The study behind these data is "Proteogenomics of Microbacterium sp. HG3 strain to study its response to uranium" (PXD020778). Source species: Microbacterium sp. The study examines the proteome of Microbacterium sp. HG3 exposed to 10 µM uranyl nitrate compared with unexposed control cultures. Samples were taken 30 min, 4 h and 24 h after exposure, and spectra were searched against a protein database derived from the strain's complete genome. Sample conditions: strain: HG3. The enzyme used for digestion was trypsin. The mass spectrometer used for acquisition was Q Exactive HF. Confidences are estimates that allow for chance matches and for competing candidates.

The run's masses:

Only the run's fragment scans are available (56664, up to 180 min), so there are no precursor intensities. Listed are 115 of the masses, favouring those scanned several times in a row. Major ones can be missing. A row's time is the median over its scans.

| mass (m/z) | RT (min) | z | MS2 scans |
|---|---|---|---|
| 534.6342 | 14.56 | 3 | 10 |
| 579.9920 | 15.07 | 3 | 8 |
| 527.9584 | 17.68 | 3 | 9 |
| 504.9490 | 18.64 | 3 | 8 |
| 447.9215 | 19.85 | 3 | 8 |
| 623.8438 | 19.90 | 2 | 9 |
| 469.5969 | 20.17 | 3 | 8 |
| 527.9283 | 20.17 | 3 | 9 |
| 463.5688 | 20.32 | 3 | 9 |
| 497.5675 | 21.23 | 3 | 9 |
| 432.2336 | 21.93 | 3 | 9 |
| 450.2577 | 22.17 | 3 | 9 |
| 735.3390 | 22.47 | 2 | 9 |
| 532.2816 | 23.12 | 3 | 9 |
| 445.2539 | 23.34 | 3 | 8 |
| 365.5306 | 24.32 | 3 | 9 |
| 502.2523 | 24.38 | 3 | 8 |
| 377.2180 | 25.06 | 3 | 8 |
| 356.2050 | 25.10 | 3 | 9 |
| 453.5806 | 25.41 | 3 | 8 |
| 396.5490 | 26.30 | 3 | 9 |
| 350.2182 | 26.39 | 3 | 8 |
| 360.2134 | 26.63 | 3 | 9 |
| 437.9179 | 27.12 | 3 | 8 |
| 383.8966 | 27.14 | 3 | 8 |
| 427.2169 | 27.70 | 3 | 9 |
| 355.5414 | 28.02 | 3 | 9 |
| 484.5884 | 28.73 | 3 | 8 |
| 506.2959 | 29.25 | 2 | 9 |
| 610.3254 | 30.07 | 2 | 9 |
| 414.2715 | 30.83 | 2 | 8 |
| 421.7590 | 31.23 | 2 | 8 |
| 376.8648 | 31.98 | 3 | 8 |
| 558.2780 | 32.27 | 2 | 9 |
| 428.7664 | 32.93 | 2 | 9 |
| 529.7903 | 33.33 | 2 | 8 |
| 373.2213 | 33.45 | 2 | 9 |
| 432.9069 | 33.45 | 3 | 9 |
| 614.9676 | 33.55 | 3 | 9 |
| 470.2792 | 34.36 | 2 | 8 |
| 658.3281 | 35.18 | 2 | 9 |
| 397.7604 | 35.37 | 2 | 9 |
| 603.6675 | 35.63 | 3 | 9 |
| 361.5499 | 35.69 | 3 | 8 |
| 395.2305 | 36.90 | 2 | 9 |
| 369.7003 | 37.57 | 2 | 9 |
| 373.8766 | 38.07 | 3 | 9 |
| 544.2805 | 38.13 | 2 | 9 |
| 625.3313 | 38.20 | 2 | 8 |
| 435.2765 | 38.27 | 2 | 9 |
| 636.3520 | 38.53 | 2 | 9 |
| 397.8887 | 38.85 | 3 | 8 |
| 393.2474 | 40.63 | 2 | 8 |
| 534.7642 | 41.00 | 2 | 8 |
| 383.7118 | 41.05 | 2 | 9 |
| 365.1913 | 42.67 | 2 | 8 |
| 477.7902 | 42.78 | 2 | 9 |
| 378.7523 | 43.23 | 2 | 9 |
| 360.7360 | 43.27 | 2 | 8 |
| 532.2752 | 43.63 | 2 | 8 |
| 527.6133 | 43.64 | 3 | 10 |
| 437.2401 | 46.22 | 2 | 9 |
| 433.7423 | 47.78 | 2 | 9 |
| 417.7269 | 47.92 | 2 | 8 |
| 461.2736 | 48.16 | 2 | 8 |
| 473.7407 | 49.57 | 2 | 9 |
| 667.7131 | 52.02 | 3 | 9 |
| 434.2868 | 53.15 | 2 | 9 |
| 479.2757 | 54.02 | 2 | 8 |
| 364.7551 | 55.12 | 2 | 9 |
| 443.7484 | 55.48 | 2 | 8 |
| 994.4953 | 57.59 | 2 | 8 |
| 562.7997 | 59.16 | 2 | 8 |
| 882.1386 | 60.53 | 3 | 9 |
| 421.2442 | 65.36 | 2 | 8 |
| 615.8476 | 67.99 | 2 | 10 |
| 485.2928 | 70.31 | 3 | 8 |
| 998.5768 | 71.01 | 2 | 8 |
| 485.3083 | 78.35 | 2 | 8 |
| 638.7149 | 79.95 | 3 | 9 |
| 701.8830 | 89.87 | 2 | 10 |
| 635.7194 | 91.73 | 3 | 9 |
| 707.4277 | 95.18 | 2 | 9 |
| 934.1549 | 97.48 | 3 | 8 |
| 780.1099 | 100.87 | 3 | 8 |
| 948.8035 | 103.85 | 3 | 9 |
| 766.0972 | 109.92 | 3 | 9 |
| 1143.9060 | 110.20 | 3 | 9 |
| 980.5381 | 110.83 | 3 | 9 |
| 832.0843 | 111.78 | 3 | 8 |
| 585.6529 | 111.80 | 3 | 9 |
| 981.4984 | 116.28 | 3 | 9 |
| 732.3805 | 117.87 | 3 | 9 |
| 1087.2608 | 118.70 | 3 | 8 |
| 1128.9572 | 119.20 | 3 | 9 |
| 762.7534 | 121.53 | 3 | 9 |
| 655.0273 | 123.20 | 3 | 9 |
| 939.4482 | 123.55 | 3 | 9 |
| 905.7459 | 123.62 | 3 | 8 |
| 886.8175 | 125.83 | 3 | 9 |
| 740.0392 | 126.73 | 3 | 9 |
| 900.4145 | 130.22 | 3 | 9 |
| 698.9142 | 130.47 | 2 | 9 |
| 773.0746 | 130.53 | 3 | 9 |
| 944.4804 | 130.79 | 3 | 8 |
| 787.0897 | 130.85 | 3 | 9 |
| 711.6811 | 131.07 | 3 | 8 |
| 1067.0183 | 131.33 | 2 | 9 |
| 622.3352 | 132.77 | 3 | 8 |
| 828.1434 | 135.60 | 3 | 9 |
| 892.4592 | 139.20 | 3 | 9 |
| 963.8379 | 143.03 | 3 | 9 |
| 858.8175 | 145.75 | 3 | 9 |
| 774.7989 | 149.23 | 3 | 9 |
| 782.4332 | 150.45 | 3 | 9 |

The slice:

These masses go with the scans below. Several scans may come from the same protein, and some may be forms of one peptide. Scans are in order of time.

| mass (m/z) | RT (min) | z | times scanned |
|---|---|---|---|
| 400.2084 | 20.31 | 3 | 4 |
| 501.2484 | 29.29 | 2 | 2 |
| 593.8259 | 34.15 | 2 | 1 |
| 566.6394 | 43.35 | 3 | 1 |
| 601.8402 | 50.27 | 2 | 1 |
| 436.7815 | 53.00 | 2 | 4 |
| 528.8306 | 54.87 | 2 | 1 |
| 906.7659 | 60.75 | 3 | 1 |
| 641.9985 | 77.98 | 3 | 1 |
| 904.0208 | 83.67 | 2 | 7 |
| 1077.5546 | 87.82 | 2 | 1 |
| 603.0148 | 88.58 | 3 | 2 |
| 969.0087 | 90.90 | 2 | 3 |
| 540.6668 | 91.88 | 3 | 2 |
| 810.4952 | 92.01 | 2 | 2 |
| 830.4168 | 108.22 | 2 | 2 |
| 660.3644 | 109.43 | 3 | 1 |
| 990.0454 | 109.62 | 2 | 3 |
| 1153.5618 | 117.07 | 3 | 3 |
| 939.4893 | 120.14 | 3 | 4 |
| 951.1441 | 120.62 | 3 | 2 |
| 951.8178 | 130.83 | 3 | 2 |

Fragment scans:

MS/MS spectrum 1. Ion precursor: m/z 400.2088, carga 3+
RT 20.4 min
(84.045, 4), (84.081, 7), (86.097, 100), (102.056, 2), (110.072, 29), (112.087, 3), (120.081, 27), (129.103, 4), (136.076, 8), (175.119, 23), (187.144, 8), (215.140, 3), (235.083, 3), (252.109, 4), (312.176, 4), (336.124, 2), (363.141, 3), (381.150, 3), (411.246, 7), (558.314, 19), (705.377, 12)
Peptide matches: {"IENHFFVHR": "secure"}
Assigned peaks: 84.045 (imm. E-18); 86.097 (imm. L/I); 102.056 (imm. E); 110.072 (imm. H); 112.087 (imm. R-17); 120.081 (imm. F); 175.119 (y1); 215.140 (a2); 252.109 (internal NH); 312.176 (y2); 363.141 (internal ENH-18); 381.150 (internal ENH); 411.246 (y3); 558.314 (y4); 705.377 (y5)

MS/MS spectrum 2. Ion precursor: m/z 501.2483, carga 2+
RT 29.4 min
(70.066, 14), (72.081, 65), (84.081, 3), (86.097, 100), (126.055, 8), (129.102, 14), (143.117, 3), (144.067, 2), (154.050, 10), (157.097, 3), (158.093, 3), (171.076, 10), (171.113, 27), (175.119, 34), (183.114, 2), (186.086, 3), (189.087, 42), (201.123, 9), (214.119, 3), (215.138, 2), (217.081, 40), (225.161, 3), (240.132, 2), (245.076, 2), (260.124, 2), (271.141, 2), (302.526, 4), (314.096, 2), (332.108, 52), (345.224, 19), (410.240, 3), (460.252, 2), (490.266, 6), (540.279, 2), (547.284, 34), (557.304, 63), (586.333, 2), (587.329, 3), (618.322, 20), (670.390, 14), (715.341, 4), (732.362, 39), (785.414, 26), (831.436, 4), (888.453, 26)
Peptide matches: {"SEDLPDAVR": "secure"}
Assigned peaks: 70.066 (imm. P); 72.081 (imm. V); 86.097 (imm. L/I); 158.093 (y1-17); 175.119 (y1); 189.087 (a2); 217.081 (b2); 245.076 (internal ED); 314.096 (b3-18); 332.108 (b3); 345.224 (y3); 460.252 (y4); 540.279 (y5-17); 557.304 (y5); 670.390 (y6); 785.414 (y7)
Probable second peptide in the scan: IGVNAGSLDR (2+), giving 171.113 (b2); 547.284 (y5); 618.322 (y6); 732.362 (y7); 831.436 (y8); 888.453 (y9)

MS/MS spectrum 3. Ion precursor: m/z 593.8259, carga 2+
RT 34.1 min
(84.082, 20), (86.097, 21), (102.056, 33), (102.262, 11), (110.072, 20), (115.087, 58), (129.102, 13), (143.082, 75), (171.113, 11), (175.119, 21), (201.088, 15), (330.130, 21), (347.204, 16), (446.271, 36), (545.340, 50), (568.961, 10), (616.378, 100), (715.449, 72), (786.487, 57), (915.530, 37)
Peptide matches: {"AAEEAVAVVTAR": "secure"}
Assigned peaks: 102.056 (imm. E); 115.087 (a2); 143.082 (b2); 171.113 (internal AV); 175.119 (y1); 201.088 (internal AE); 330.130 (internal AEE); 347.204 (y3); 446.271 (y4); 545.340 (y5); 616.378 (y6); 715.449 (y7); 786.487 (y8); 915.530 (y9)

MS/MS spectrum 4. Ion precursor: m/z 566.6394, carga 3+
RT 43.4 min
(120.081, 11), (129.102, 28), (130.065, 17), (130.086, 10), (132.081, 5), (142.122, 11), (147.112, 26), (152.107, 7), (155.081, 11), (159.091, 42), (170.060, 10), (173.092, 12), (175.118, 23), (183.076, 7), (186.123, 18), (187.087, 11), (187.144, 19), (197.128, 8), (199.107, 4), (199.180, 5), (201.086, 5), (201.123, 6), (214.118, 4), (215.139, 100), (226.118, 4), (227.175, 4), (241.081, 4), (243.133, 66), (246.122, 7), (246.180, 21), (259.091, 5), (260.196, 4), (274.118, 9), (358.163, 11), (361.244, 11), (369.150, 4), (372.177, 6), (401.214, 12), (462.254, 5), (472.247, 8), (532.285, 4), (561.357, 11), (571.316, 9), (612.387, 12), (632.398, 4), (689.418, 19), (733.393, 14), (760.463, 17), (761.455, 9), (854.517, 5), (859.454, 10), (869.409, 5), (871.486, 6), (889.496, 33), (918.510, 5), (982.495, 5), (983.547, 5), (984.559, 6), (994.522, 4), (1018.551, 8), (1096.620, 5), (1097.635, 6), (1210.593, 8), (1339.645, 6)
Peptide matches: {"IEDLIGRQPVDTDVK": "probable"}
Assigned peaks: 129.102 (y1-18); 130.086 (y1-17); 147.112 (y1); 215.139 (a2); 243.133 (b2); 246.180 (y2); 358.163 (b3); 462.254 (y4)

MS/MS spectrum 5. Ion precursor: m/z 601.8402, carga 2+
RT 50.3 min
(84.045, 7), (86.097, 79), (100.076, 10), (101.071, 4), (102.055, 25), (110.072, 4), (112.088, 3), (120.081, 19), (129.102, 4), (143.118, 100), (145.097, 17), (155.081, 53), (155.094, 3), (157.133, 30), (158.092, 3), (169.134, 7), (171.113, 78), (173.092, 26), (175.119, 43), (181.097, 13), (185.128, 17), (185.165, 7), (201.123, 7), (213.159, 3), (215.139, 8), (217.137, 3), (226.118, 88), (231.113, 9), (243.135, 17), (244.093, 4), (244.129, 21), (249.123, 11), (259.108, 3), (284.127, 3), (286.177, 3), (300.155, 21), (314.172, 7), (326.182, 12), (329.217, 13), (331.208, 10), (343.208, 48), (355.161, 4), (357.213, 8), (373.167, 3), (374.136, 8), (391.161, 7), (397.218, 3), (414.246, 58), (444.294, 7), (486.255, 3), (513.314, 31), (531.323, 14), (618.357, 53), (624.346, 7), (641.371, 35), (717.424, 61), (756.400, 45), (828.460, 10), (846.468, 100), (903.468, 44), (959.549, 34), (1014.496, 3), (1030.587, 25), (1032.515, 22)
Peptide matches: {"ATAIEVSSLGVR": "secure"}
Assigned peaks: 84.045 (imm. E-18); 86.097 (imm. L/I); 102.055 (imm. E); 112.088 (imm. R-17); 145.097 (a2); 155.081 (b2-18); 157.133 (internal AI-28); 158.092 (y1-17); 173.092 (b2); 175.119 (y1); 185.128 (internal AI); 201.123 (internal SL); 215.139 (internal IE-28); 226.118 (b3-18); 243.135 (internal IE); 244.129 (b3); 286.177 (internal TAI); 314.172 (internal AIE); 329.217 (a4); 331.208 (y3); 357.213 (b4); 444.294 (y4); 486.255 (b5); 513.314 (y5-18); 531.323 (y5); 618.357 (y6); 717.424 (y7); 828.460 (y8-18); 846.468 (y8); 959.549 (y9); 1030.587 (y10)
Probable second peptide in the scan: GLEFDQVAPAR (2+), giving 171.113 (b2); 300.155 (b3); 343.208 (y3); 414.246 (y4); 641.371 (y6); 756.400 (y7); 903.468 (y8); 1032.515 (y9)

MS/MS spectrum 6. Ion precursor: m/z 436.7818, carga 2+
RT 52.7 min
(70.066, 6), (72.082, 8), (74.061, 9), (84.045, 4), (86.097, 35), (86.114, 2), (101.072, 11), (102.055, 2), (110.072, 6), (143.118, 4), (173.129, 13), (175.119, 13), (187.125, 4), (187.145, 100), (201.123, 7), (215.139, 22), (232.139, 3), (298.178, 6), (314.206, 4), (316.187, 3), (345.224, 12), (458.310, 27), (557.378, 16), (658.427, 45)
Peptide matches: {"TLTVLIGR": "secure"}
Assigned peaks: 72.082 (imm. V); 74.061 (a1); 86.097 (imm. L/I); 173.129 (internal TV-28); 175.119 (y1); 187.145 (a2); 201.123 (internal TV); 215.139 (b2); 232.139 (y2); 298.178 (b3-18); 314.206 (internal LTV); 316.187 (b3); 345.224 (y3); 458.310 (y4); 557.378 (y5); 658.427 (y6)

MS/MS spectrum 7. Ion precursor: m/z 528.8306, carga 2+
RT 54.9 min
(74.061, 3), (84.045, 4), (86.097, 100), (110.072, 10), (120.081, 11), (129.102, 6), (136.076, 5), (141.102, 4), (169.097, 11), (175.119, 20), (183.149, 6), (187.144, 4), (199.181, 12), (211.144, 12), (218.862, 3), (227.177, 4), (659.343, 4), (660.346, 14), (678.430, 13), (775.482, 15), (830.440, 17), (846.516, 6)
Peptide matches: {"IPAPPLPPVR": "probable"}
Assigned peaks: 86.097 (imm. L/I); 141.102 (internal PA-28); 169.097 (internal PA); 175.119 (y1); 183.149 (a2); 211.144 (b2); 678.430 (y6); 775.482 (y7); 846.516 (y8)

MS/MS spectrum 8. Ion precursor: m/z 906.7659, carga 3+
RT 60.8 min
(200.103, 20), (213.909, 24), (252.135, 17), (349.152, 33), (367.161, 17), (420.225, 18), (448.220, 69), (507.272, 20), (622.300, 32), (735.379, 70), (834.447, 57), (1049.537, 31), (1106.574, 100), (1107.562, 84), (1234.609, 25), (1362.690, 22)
Peptide matches: {"EPASVGAQTNDSQAGAQGGSAVLDQFGR": "probable"}
Assigned peaks: 200.103 (internal AQ); 367.161 (b4-18); 507.272 (y4); 622.300 (y5); 735.379 (y6); 834.447 (y7); 1049.537 (y10); 1106.574 (y11); 1234.609 (y12); 1362.690 (y14)

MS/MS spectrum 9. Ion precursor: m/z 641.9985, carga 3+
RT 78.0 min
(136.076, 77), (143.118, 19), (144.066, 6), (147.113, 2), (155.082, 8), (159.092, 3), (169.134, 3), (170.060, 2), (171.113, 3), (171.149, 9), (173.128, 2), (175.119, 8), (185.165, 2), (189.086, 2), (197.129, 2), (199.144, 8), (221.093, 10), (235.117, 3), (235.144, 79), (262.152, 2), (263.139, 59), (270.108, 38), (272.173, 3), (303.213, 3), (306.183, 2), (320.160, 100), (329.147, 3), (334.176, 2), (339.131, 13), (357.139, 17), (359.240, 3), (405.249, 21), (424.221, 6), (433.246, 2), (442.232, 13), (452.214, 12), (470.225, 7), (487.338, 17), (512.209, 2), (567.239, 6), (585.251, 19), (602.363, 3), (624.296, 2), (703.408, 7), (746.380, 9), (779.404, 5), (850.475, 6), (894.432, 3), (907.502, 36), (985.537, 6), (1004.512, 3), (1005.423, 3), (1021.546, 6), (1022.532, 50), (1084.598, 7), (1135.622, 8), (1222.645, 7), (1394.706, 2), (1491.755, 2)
Peptide matches: {"VYGIPGDSLN[Deamidated]GFTDALRK": "favoured", "VYGLPGDSLN[Deamidated]GFTDALRK": "outside chance"}
Assigned peaks for the leading candidate: 136.076 (imm. Y); 143.118 (internal GI-28); 147.113 (y1); 155.082 (internal PG); 171.113 (internal GI); 221.093 (internal YG); 235.144 (a2); 263.139 (b2); 270.108 (internal PGD); 303.213 (y2); 320.160 (b3); 334.176 (internal YGI); 357.139 (internal PGDS); 405.249 (a4); 433.246 (b4); 470.225 (internal PGDSL); 487.338 (y4); 585.251 (internal PGDSLN[Deamidated]); 602.363 (y5); 703.408 (y6); 746.380 (y14^2); 850.475 (y7); 907.502 (y8); 1004.512 (y9-18); 1022.532 (y9); 1135.622 (y10); 1222.645 (y11); 1394.706 (y13); 1491.755 (y14)

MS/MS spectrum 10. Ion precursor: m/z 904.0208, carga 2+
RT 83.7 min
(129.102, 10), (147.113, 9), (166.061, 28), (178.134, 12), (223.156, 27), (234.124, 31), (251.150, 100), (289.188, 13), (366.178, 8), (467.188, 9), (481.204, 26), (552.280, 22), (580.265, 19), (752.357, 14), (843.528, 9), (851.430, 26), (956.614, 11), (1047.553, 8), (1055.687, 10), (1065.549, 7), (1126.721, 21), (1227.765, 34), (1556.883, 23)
Peptide matches: {"LHDDVTAVITLQVIAAK": "secure"}
Assigned peaks: 129.102 (y1-18); 147.113 (y1); 223.156 (a2); 251.150 (b2); 289.188 (y3); 366.178 (b3); 467.188 (internal HDDV); 481.204 (b4); 552.280 (a5); 580.265 (b5); 752.357 (b7); 843.528 (y8); 851.430 (b8); 956.614 (y9); 1047.553 (b10-18); 1055.687 (y10); 1065.549 (b10); 1126.721 (y11); 1227.765 (y12); 1556.883 (y15)

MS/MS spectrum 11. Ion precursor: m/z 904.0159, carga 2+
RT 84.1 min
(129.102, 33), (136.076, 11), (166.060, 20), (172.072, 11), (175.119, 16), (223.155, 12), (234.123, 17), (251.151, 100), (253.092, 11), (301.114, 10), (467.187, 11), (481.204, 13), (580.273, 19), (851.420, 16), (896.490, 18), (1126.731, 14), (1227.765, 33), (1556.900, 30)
The same precursor as scan 10 and at about the same time. Recurring here: that scan's b2, b4, b5, b8, y11, y12 and y15.
Peptide matches: {"LHDDVTAVITLQVIAAK": "probable"}
Assigned peaks: 129.102 (y1-18); 223.155 (a2); 251.151 (b2); 253.092 (internal HD); 467.187 (internal HDDV); 481.204 (b4); 580.273 (b5); 851.420 (b8); 1126.731 (y11); 1227.765 (y12); 1556.900 (y15)

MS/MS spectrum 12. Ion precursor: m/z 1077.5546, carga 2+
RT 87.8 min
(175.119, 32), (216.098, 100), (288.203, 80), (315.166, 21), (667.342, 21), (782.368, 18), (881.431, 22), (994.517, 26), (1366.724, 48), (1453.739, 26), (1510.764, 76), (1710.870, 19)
Peptide matches: {"SQVESLGSGTTLLVDTYDIR": "secure"}
Assigned peaks: 175.119 (y1); 216.098 (b2); 288.203 (y2); 315.166 (b3); 667.342 (y5); 782.368 (y6); 881.431 (y7); 994.517 (y8); 1366.724 (y12); 1453.739 (y13); 1510.764 (y14); 1710.870 (y16)

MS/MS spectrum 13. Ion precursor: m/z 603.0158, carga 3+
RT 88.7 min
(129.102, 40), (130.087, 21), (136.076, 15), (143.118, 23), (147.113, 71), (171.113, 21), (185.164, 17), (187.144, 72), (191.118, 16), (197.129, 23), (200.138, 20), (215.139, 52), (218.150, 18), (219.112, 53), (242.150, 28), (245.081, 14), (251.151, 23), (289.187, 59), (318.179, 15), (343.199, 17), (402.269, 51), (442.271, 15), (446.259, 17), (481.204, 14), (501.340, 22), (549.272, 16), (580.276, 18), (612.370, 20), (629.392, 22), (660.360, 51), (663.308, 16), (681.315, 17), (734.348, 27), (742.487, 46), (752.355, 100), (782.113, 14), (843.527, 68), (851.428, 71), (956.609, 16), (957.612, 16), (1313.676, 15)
Same neutral mass as scan 10, in a different charge state, but 5 min later. Shared peaks include that scan's b4, b5, b7, b8, y1, y3, y8 and y9.
Peptide matches: {"LHDDVTAVITLQVIAAK": "secure"}
Assigned peaks: 129.102 (y1-18); 130.087 (y1-17); 143.118 (internal AV-28); 147.113 (y1); 171.113 (internal AV); 187.144 (internal IT-28); 197.129 (internal IT-18); 200.138 (y2-18); 215.139 (internal IT); 218.150 (y2); 242.150 (internal LQ); 251.151 (b2); 289.187 (y3); 343.199 (internal TLQ); 402.269 (y4); 481.204 (b4); 501.340 (y5); 580.276 (b5); 612.370 (y6-17); 629.392 (y6); 663.308 (b6-18); 681.315 (b6); 734.348 (b7-18); 742.487 (y7); 752.355 (b7); 843.527 (y8); 851.428 (b8); 956.609 (y9); 957.612 (y9 M+1)

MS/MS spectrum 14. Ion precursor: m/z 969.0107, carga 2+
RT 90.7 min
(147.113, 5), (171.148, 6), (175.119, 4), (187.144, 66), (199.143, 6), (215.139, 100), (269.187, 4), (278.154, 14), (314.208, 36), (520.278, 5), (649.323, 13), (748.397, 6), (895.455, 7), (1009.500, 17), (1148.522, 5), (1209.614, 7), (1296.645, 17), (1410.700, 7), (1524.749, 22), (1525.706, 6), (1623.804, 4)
Peptide matches: {"TIVVNNSSLNFVELEMK": "secure"}
Assigned peaks: 147.113 (y1); 171.148 (internal VV-28); 187.144 (a2); 199.143 (internal VV); 215.139 (b2); 278.154 (y2); 314.208 (b3); 520.278 (y4); 649.323 (y5); 748.397 (y6); 895.455 (y7); 1009.500 (y8); 1209.614 (y10); 1296.645 (y11); 1410.700 (y12); 1524.749 (y13); 1623.804 (y14)

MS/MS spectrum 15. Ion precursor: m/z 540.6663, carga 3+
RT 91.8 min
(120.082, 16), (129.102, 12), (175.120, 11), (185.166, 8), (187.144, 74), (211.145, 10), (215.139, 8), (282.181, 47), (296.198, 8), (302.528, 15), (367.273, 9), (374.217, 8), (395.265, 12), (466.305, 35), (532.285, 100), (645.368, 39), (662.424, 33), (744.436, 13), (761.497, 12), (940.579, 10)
Peptide matches: {"TLPLAIAPVVIGTGAAR": "probable"}
Assigned peaks: 175.120 (y1); 187.144 (a2); 211.145 (internal LP); 215.139 (b2); 282.181 (internal PLA); 296.198 (internal PVV); 374.217 (y4); 395.265 (internal LPLA); 466.305 (internal PLAIA); 532.285 (y6); 645.368 (y7); 662.424 (b7-18); 744.436 (y8)

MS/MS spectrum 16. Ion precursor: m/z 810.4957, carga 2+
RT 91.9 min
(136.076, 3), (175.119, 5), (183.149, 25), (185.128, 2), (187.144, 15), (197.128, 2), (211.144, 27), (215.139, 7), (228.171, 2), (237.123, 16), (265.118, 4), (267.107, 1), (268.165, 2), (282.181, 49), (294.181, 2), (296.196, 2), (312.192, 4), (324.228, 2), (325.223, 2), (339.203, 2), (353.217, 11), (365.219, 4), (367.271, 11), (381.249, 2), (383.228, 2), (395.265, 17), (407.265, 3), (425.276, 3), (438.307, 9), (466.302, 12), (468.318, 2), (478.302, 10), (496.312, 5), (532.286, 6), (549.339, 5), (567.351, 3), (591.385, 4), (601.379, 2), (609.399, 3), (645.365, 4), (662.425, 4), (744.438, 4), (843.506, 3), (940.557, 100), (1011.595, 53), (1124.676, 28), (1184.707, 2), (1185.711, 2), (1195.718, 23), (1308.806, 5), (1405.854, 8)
Same neutral mass as scan 15, in a different charge state and at about the same time. Shared peaks include that scan's b2, y1, y6, y7 and y8.
Peptide matches: {"TLPLAIAPVVIGTGAAR": "secure"}
Assigned peaks: 175.119 (y1); 183.149 (internal LP-28); 185.128 (internal LA); 187.144 (a2); 197.128 (b2-18); 211.144 (internal LP); 215.139 (b2); 268.165 (internal APV); 282.181 (internal PLA); 294.181 (b3-18); 296.196 (internal PVV); 312.192 (b3); 324.228 (internal LPL); 353.217 (internal AIAP); 381.249 (internal IAPV); 395.265 (internal LPLA); 407.265 (b4-18); 425.276 (b4); 466.302 (internal PLAIA); 468.318 (a5); 478.302 (b5-18); 496.312 (b5); 532.286 (y6); 567.351 (internal PVVIGT); 591.385 (b6-18); 609.399 (b6); 645.365 (y7); 662.425 (b7-18); 744.438 (y8); 843.506 (y9); 940.557 (y10); 1011.595 (y11); 1124.676 (y12); 1195.718 (y13); 1308.806 (y14); 1405.854 (y15)

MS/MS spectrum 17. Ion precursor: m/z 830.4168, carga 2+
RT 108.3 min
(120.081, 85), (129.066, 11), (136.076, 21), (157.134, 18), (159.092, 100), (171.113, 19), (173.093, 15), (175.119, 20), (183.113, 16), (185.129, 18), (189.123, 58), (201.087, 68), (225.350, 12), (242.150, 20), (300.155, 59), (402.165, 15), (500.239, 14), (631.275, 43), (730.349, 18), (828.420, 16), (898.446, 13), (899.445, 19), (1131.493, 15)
Peptide matches: {"AEVAEMVSADQVLGAIG": "probable"}
Assigned peaks: 129.066 (internal GA); 157.134 (internal AI-28); 171.113 (y2-18); 173.093 (a2); 185.129 (internal AI); 189.123 (y2); 201.087 (b2); 242.150 (y3-18); 300.155 (b3); 402.165 (internal SADQ); 500.239 (b5); 631.275 (b6); 730.349 (b7); 1131.493 (b11)

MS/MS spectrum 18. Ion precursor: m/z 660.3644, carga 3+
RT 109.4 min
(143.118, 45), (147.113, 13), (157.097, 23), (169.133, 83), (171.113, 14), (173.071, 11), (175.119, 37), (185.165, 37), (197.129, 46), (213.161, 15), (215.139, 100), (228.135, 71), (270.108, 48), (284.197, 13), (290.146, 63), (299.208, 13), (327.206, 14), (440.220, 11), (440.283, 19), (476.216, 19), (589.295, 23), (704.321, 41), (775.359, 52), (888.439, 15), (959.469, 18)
Peptide matches: {"GVAVLVIPGDVALADIADDR": "secure"}
Assigned peaks: 143.118 (internal VA-28); 157.097 (b2); 171.113 (internal VA); 175.119 (y1); 185.165 (internal VL-28); 213.161 (internal VL); 228.135 (b3); 270.108 (internal PGD); 284.197 (internal AVL); 290.146 (y2); 299.208 (a4); 327.206 (b4); 440.283 (b5); 476.216 (y4); 589.295 (y5); 704.321 (y6); 775.359 (y7); 888.439 (y8); 959.469 (y9)

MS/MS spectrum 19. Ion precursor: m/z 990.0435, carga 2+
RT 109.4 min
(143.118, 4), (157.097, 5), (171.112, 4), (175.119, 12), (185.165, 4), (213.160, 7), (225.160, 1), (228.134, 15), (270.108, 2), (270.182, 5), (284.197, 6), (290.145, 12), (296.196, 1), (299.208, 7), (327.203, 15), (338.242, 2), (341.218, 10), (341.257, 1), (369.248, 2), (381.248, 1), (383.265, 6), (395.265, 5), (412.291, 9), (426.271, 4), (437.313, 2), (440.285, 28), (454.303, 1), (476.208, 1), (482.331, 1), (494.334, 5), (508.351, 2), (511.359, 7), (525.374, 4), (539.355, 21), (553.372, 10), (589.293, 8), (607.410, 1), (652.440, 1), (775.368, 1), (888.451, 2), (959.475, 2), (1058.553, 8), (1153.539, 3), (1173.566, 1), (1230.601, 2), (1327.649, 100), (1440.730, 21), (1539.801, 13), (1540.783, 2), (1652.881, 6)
Same neutral mass as scan 18, at another charge and at about the same time. The peaks in common include that scan's b4, b5, y1, y2, y4, y5, y8 and y9.
Peptide matches: {"GVAVLVIPGDVALADIADDR": "secure"}
Assigned peaks: 143.118 (internal VA-28); 157.097 (b2); 171.112 (internal VA); 175.119 (y1); 185.165 (internal VL-28); 213.160 (internal VL); 228.134 (b3); 270.108 (internal PGD); 270.182 (internal VAV); 284.197 (internal AVL); 290.145 (y2); 299.208 (a4); 327.203 (b4); 383.265 (internal VAVL); 412.291 (a5); 440.285 (b5); 476.208 (y4); 511.359 (a6); 539.355 (b6); 589.293 (y5); 652.440 (b7); 888.451 (y8); 959.475 (y9); 1058.553 (y10); 1173.566 (y11); 1230.601 (y12); 1327.649 (y13); 1440.730 (y14); 1539.801 (y15); 1652.881 (y16)

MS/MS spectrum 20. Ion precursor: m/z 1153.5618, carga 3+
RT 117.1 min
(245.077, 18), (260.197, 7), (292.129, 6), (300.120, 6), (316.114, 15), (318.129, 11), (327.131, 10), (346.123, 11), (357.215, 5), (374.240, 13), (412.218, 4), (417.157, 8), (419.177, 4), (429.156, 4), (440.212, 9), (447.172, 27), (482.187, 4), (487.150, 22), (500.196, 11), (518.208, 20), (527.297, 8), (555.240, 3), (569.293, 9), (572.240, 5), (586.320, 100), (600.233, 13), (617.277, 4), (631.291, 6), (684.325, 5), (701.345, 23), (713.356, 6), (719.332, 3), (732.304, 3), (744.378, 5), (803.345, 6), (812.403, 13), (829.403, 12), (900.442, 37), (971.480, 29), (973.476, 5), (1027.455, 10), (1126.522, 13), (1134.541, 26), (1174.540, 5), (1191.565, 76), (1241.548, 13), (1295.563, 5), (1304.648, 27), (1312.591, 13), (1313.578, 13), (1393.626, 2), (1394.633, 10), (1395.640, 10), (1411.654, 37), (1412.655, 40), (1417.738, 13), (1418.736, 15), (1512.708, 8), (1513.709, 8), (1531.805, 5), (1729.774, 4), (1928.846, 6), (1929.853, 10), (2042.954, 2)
Peptide matches: {"C[Pyro-carbamidomethyl]VEDLKNGQVDAVTTDEAILIGYAAQDPDNLK": "favoured"}
Assigned peaks: 245.077 (internal ED); 260.197 (y2); 292.129 (internal GYA); 300.120 (internal TTD-18); 316.114 (internal DEA); 318.129 (internal TTD); 327.131 (internal PDN); 346.123 (internal TDE); 357.215 (y3-17); 374.240 (y3); 440.212 (internal PDNL); 447.172 (internal TTDE); 487.150 (b4); 569.293 (y5-17); 572.240 (a5); 586.320 (y5); 600.233 (b5); 684.325 (y6-17); 701.345 (y6); 829.403 (y7); 900.442 (y8); 971.480 (y9); 1027.455 (b9); 1126.522 (b10); 1134.541 (y10); 1174.540 (y11-17); 1191.565 (y11); 1241.548 (b11); 1295.563 (b12-17); 1304.648 (y12); 1312.591 (b12); 1394.633 (b13-17); 1395.640 (b13-17 M+1); 1411.654 (b13); 1412.655 (b13 M+1); 1417.738 (y13); 1418.736 (y13 M+1); 1512.708 (b14); 1513.709 (b14 M+1); 1928.846 (b18); 1929.853 (b18 M+1)

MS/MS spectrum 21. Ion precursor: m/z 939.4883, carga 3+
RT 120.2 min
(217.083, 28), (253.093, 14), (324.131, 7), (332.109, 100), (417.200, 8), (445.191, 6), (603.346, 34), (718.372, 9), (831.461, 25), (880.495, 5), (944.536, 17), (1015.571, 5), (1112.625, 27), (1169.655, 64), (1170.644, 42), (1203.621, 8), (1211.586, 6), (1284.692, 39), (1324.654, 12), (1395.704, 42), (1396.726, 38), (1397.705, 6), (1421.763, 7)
Peptide matches: {"SEDLPDAVREVLAHDGPALLDVVTER": "secure"}
Assigned peaks: 217.083 (b2); 253.093 (internal HD); 324.131 (internal AHD); 332.109 (b3); 417.200 (a4); 445.191 (b4); 603.346 (y5); 718.372 (y6); 831.461 (y7); 944.536 (y8); 1015.571 (y9); 1112.625 (y10); 1169.655 (y11); 1211.586 (b11); 1284.692 (y12); 1324.654 (b12); 1395.704 (b13); 1421.763 (y13)

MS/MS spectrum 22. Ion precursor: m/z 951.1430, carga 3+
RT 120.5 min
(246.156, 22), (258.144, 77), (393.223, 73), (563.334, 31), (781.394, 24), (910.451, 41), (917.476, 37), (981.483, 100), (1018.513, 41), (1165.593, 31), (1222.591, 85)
Peptide matches: {"AAGFVTYGTGLENPSFAAIAEAM[Oxidation]GIFAR at M+3": "probable"}
Assigned peaks: 246.156 (y2); 393.223 (y3); 563.334 (y5); 781.394 (y7); 910.451 (y8); 981.483 (y9); 1165.593 (y11)

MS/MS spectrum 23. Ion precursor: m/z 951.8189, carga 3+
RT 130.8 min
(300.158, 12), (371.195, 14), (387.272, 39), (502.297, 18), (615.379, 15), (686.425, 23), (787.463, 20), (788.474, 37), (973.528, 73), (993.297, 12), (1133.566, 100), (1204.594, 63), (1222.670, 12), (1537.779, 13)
Peptide matches: {"LPNLFHLATDVEGELAC[Carbamidomethyl]GETALDLVR": "probable"}
Assigned peaks: 387.272 (y3); 502.297 (y4); 615.379 (y5); 686.425 (y6); 787.463 (y7); 973.528 (y9); 1133.566 (y10); 1204.594 (y11)

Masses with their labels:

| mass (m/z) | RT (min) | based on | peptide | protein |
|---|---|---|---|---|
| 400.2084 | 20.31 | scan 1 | IENHFFVHR | - |
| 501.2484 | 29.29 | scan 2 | SEDLPDAVR | poxB |
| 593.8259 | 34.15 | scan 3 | AAEEAVAVVTAR | - |
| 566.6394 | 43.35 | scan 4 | IEDLIGRQPVDTDVK | - |
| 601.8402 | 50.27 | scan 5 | ATAIEVSSLGVR | - |
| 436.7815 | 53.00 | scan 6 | TLTVLIGR | menA |
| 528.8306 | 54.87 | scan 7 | IPAPPLPPVR | - |
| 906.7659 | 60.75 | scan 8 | EPASVGAQTNDSQAGAQGGSAVLDQFGR | - |
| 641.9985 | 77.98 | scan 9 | VYGIPGDSLN[Deamidated]GFTDALRK (I or L uncertain) | poxB |
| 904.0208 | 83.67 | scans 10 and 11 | LHDDVTAVITLQVIAAK | - |
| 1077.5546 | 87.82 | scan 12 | SQVESLGSGTTLLVDTYDIR | - |
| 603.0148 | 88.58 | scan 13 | LHDDVTAVITLQVIAAK | - |
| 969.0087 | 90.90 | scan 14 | TIVVNNSSLNFVELEMK | poxB |
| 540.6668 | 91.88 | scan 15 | TLPLAIAPVVIGTGAAR | menA |
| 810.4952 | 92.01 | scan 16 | TLPLAIAPVVIGTGAAR | menA |
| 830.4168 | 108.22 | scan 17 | AEVAEMVSADQVLGAIG | - |
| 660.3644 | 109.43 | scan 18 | GVAVLVIPGDVALADIADDR | poxB |
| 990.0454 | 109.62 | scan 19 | GVAVLVIPGDVALADIADDR | poxB |
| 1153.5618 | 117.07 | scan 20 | C[Pyro-carbamidomethyl]VEDLKNGQVDAVTTDEAILIGYAAQDPDNLK (uncertain) | - |
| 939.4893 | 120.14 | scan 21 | SEDLPDAVREVLAHDGPALLDVVTER | poxB |
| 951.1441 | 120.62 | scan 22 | AAGFVTYGTGLENPSFAAIAEAM[Oxidation]GIFAR at M+3 | poxB |
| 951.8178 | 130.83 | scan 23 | LPNLFHLATDVEGELAC[Carbamidomethyl]GETALDLVR | - |

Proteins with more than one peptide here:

- Scans 2, 9, 14, 18, 19, 21 and 22: 6 peptides of Pyruvate dehydrogenase [ubiquinone] (poxB, A0A4Y4B5I4, Microbacterium maritypicum). These scans cover residues 20-37, 152-171, 455-499 and 504-529 of its 574 residues.
- Scans 6, 15 and 16: 2 peptides of 1,4-dihydroxy-2-naphthoate octaprenyltransferase (menA, A0AAD3X4S1, Microbacterium maritypicum). These scans cover residues 58-74 and 248-255 of its 333 residues.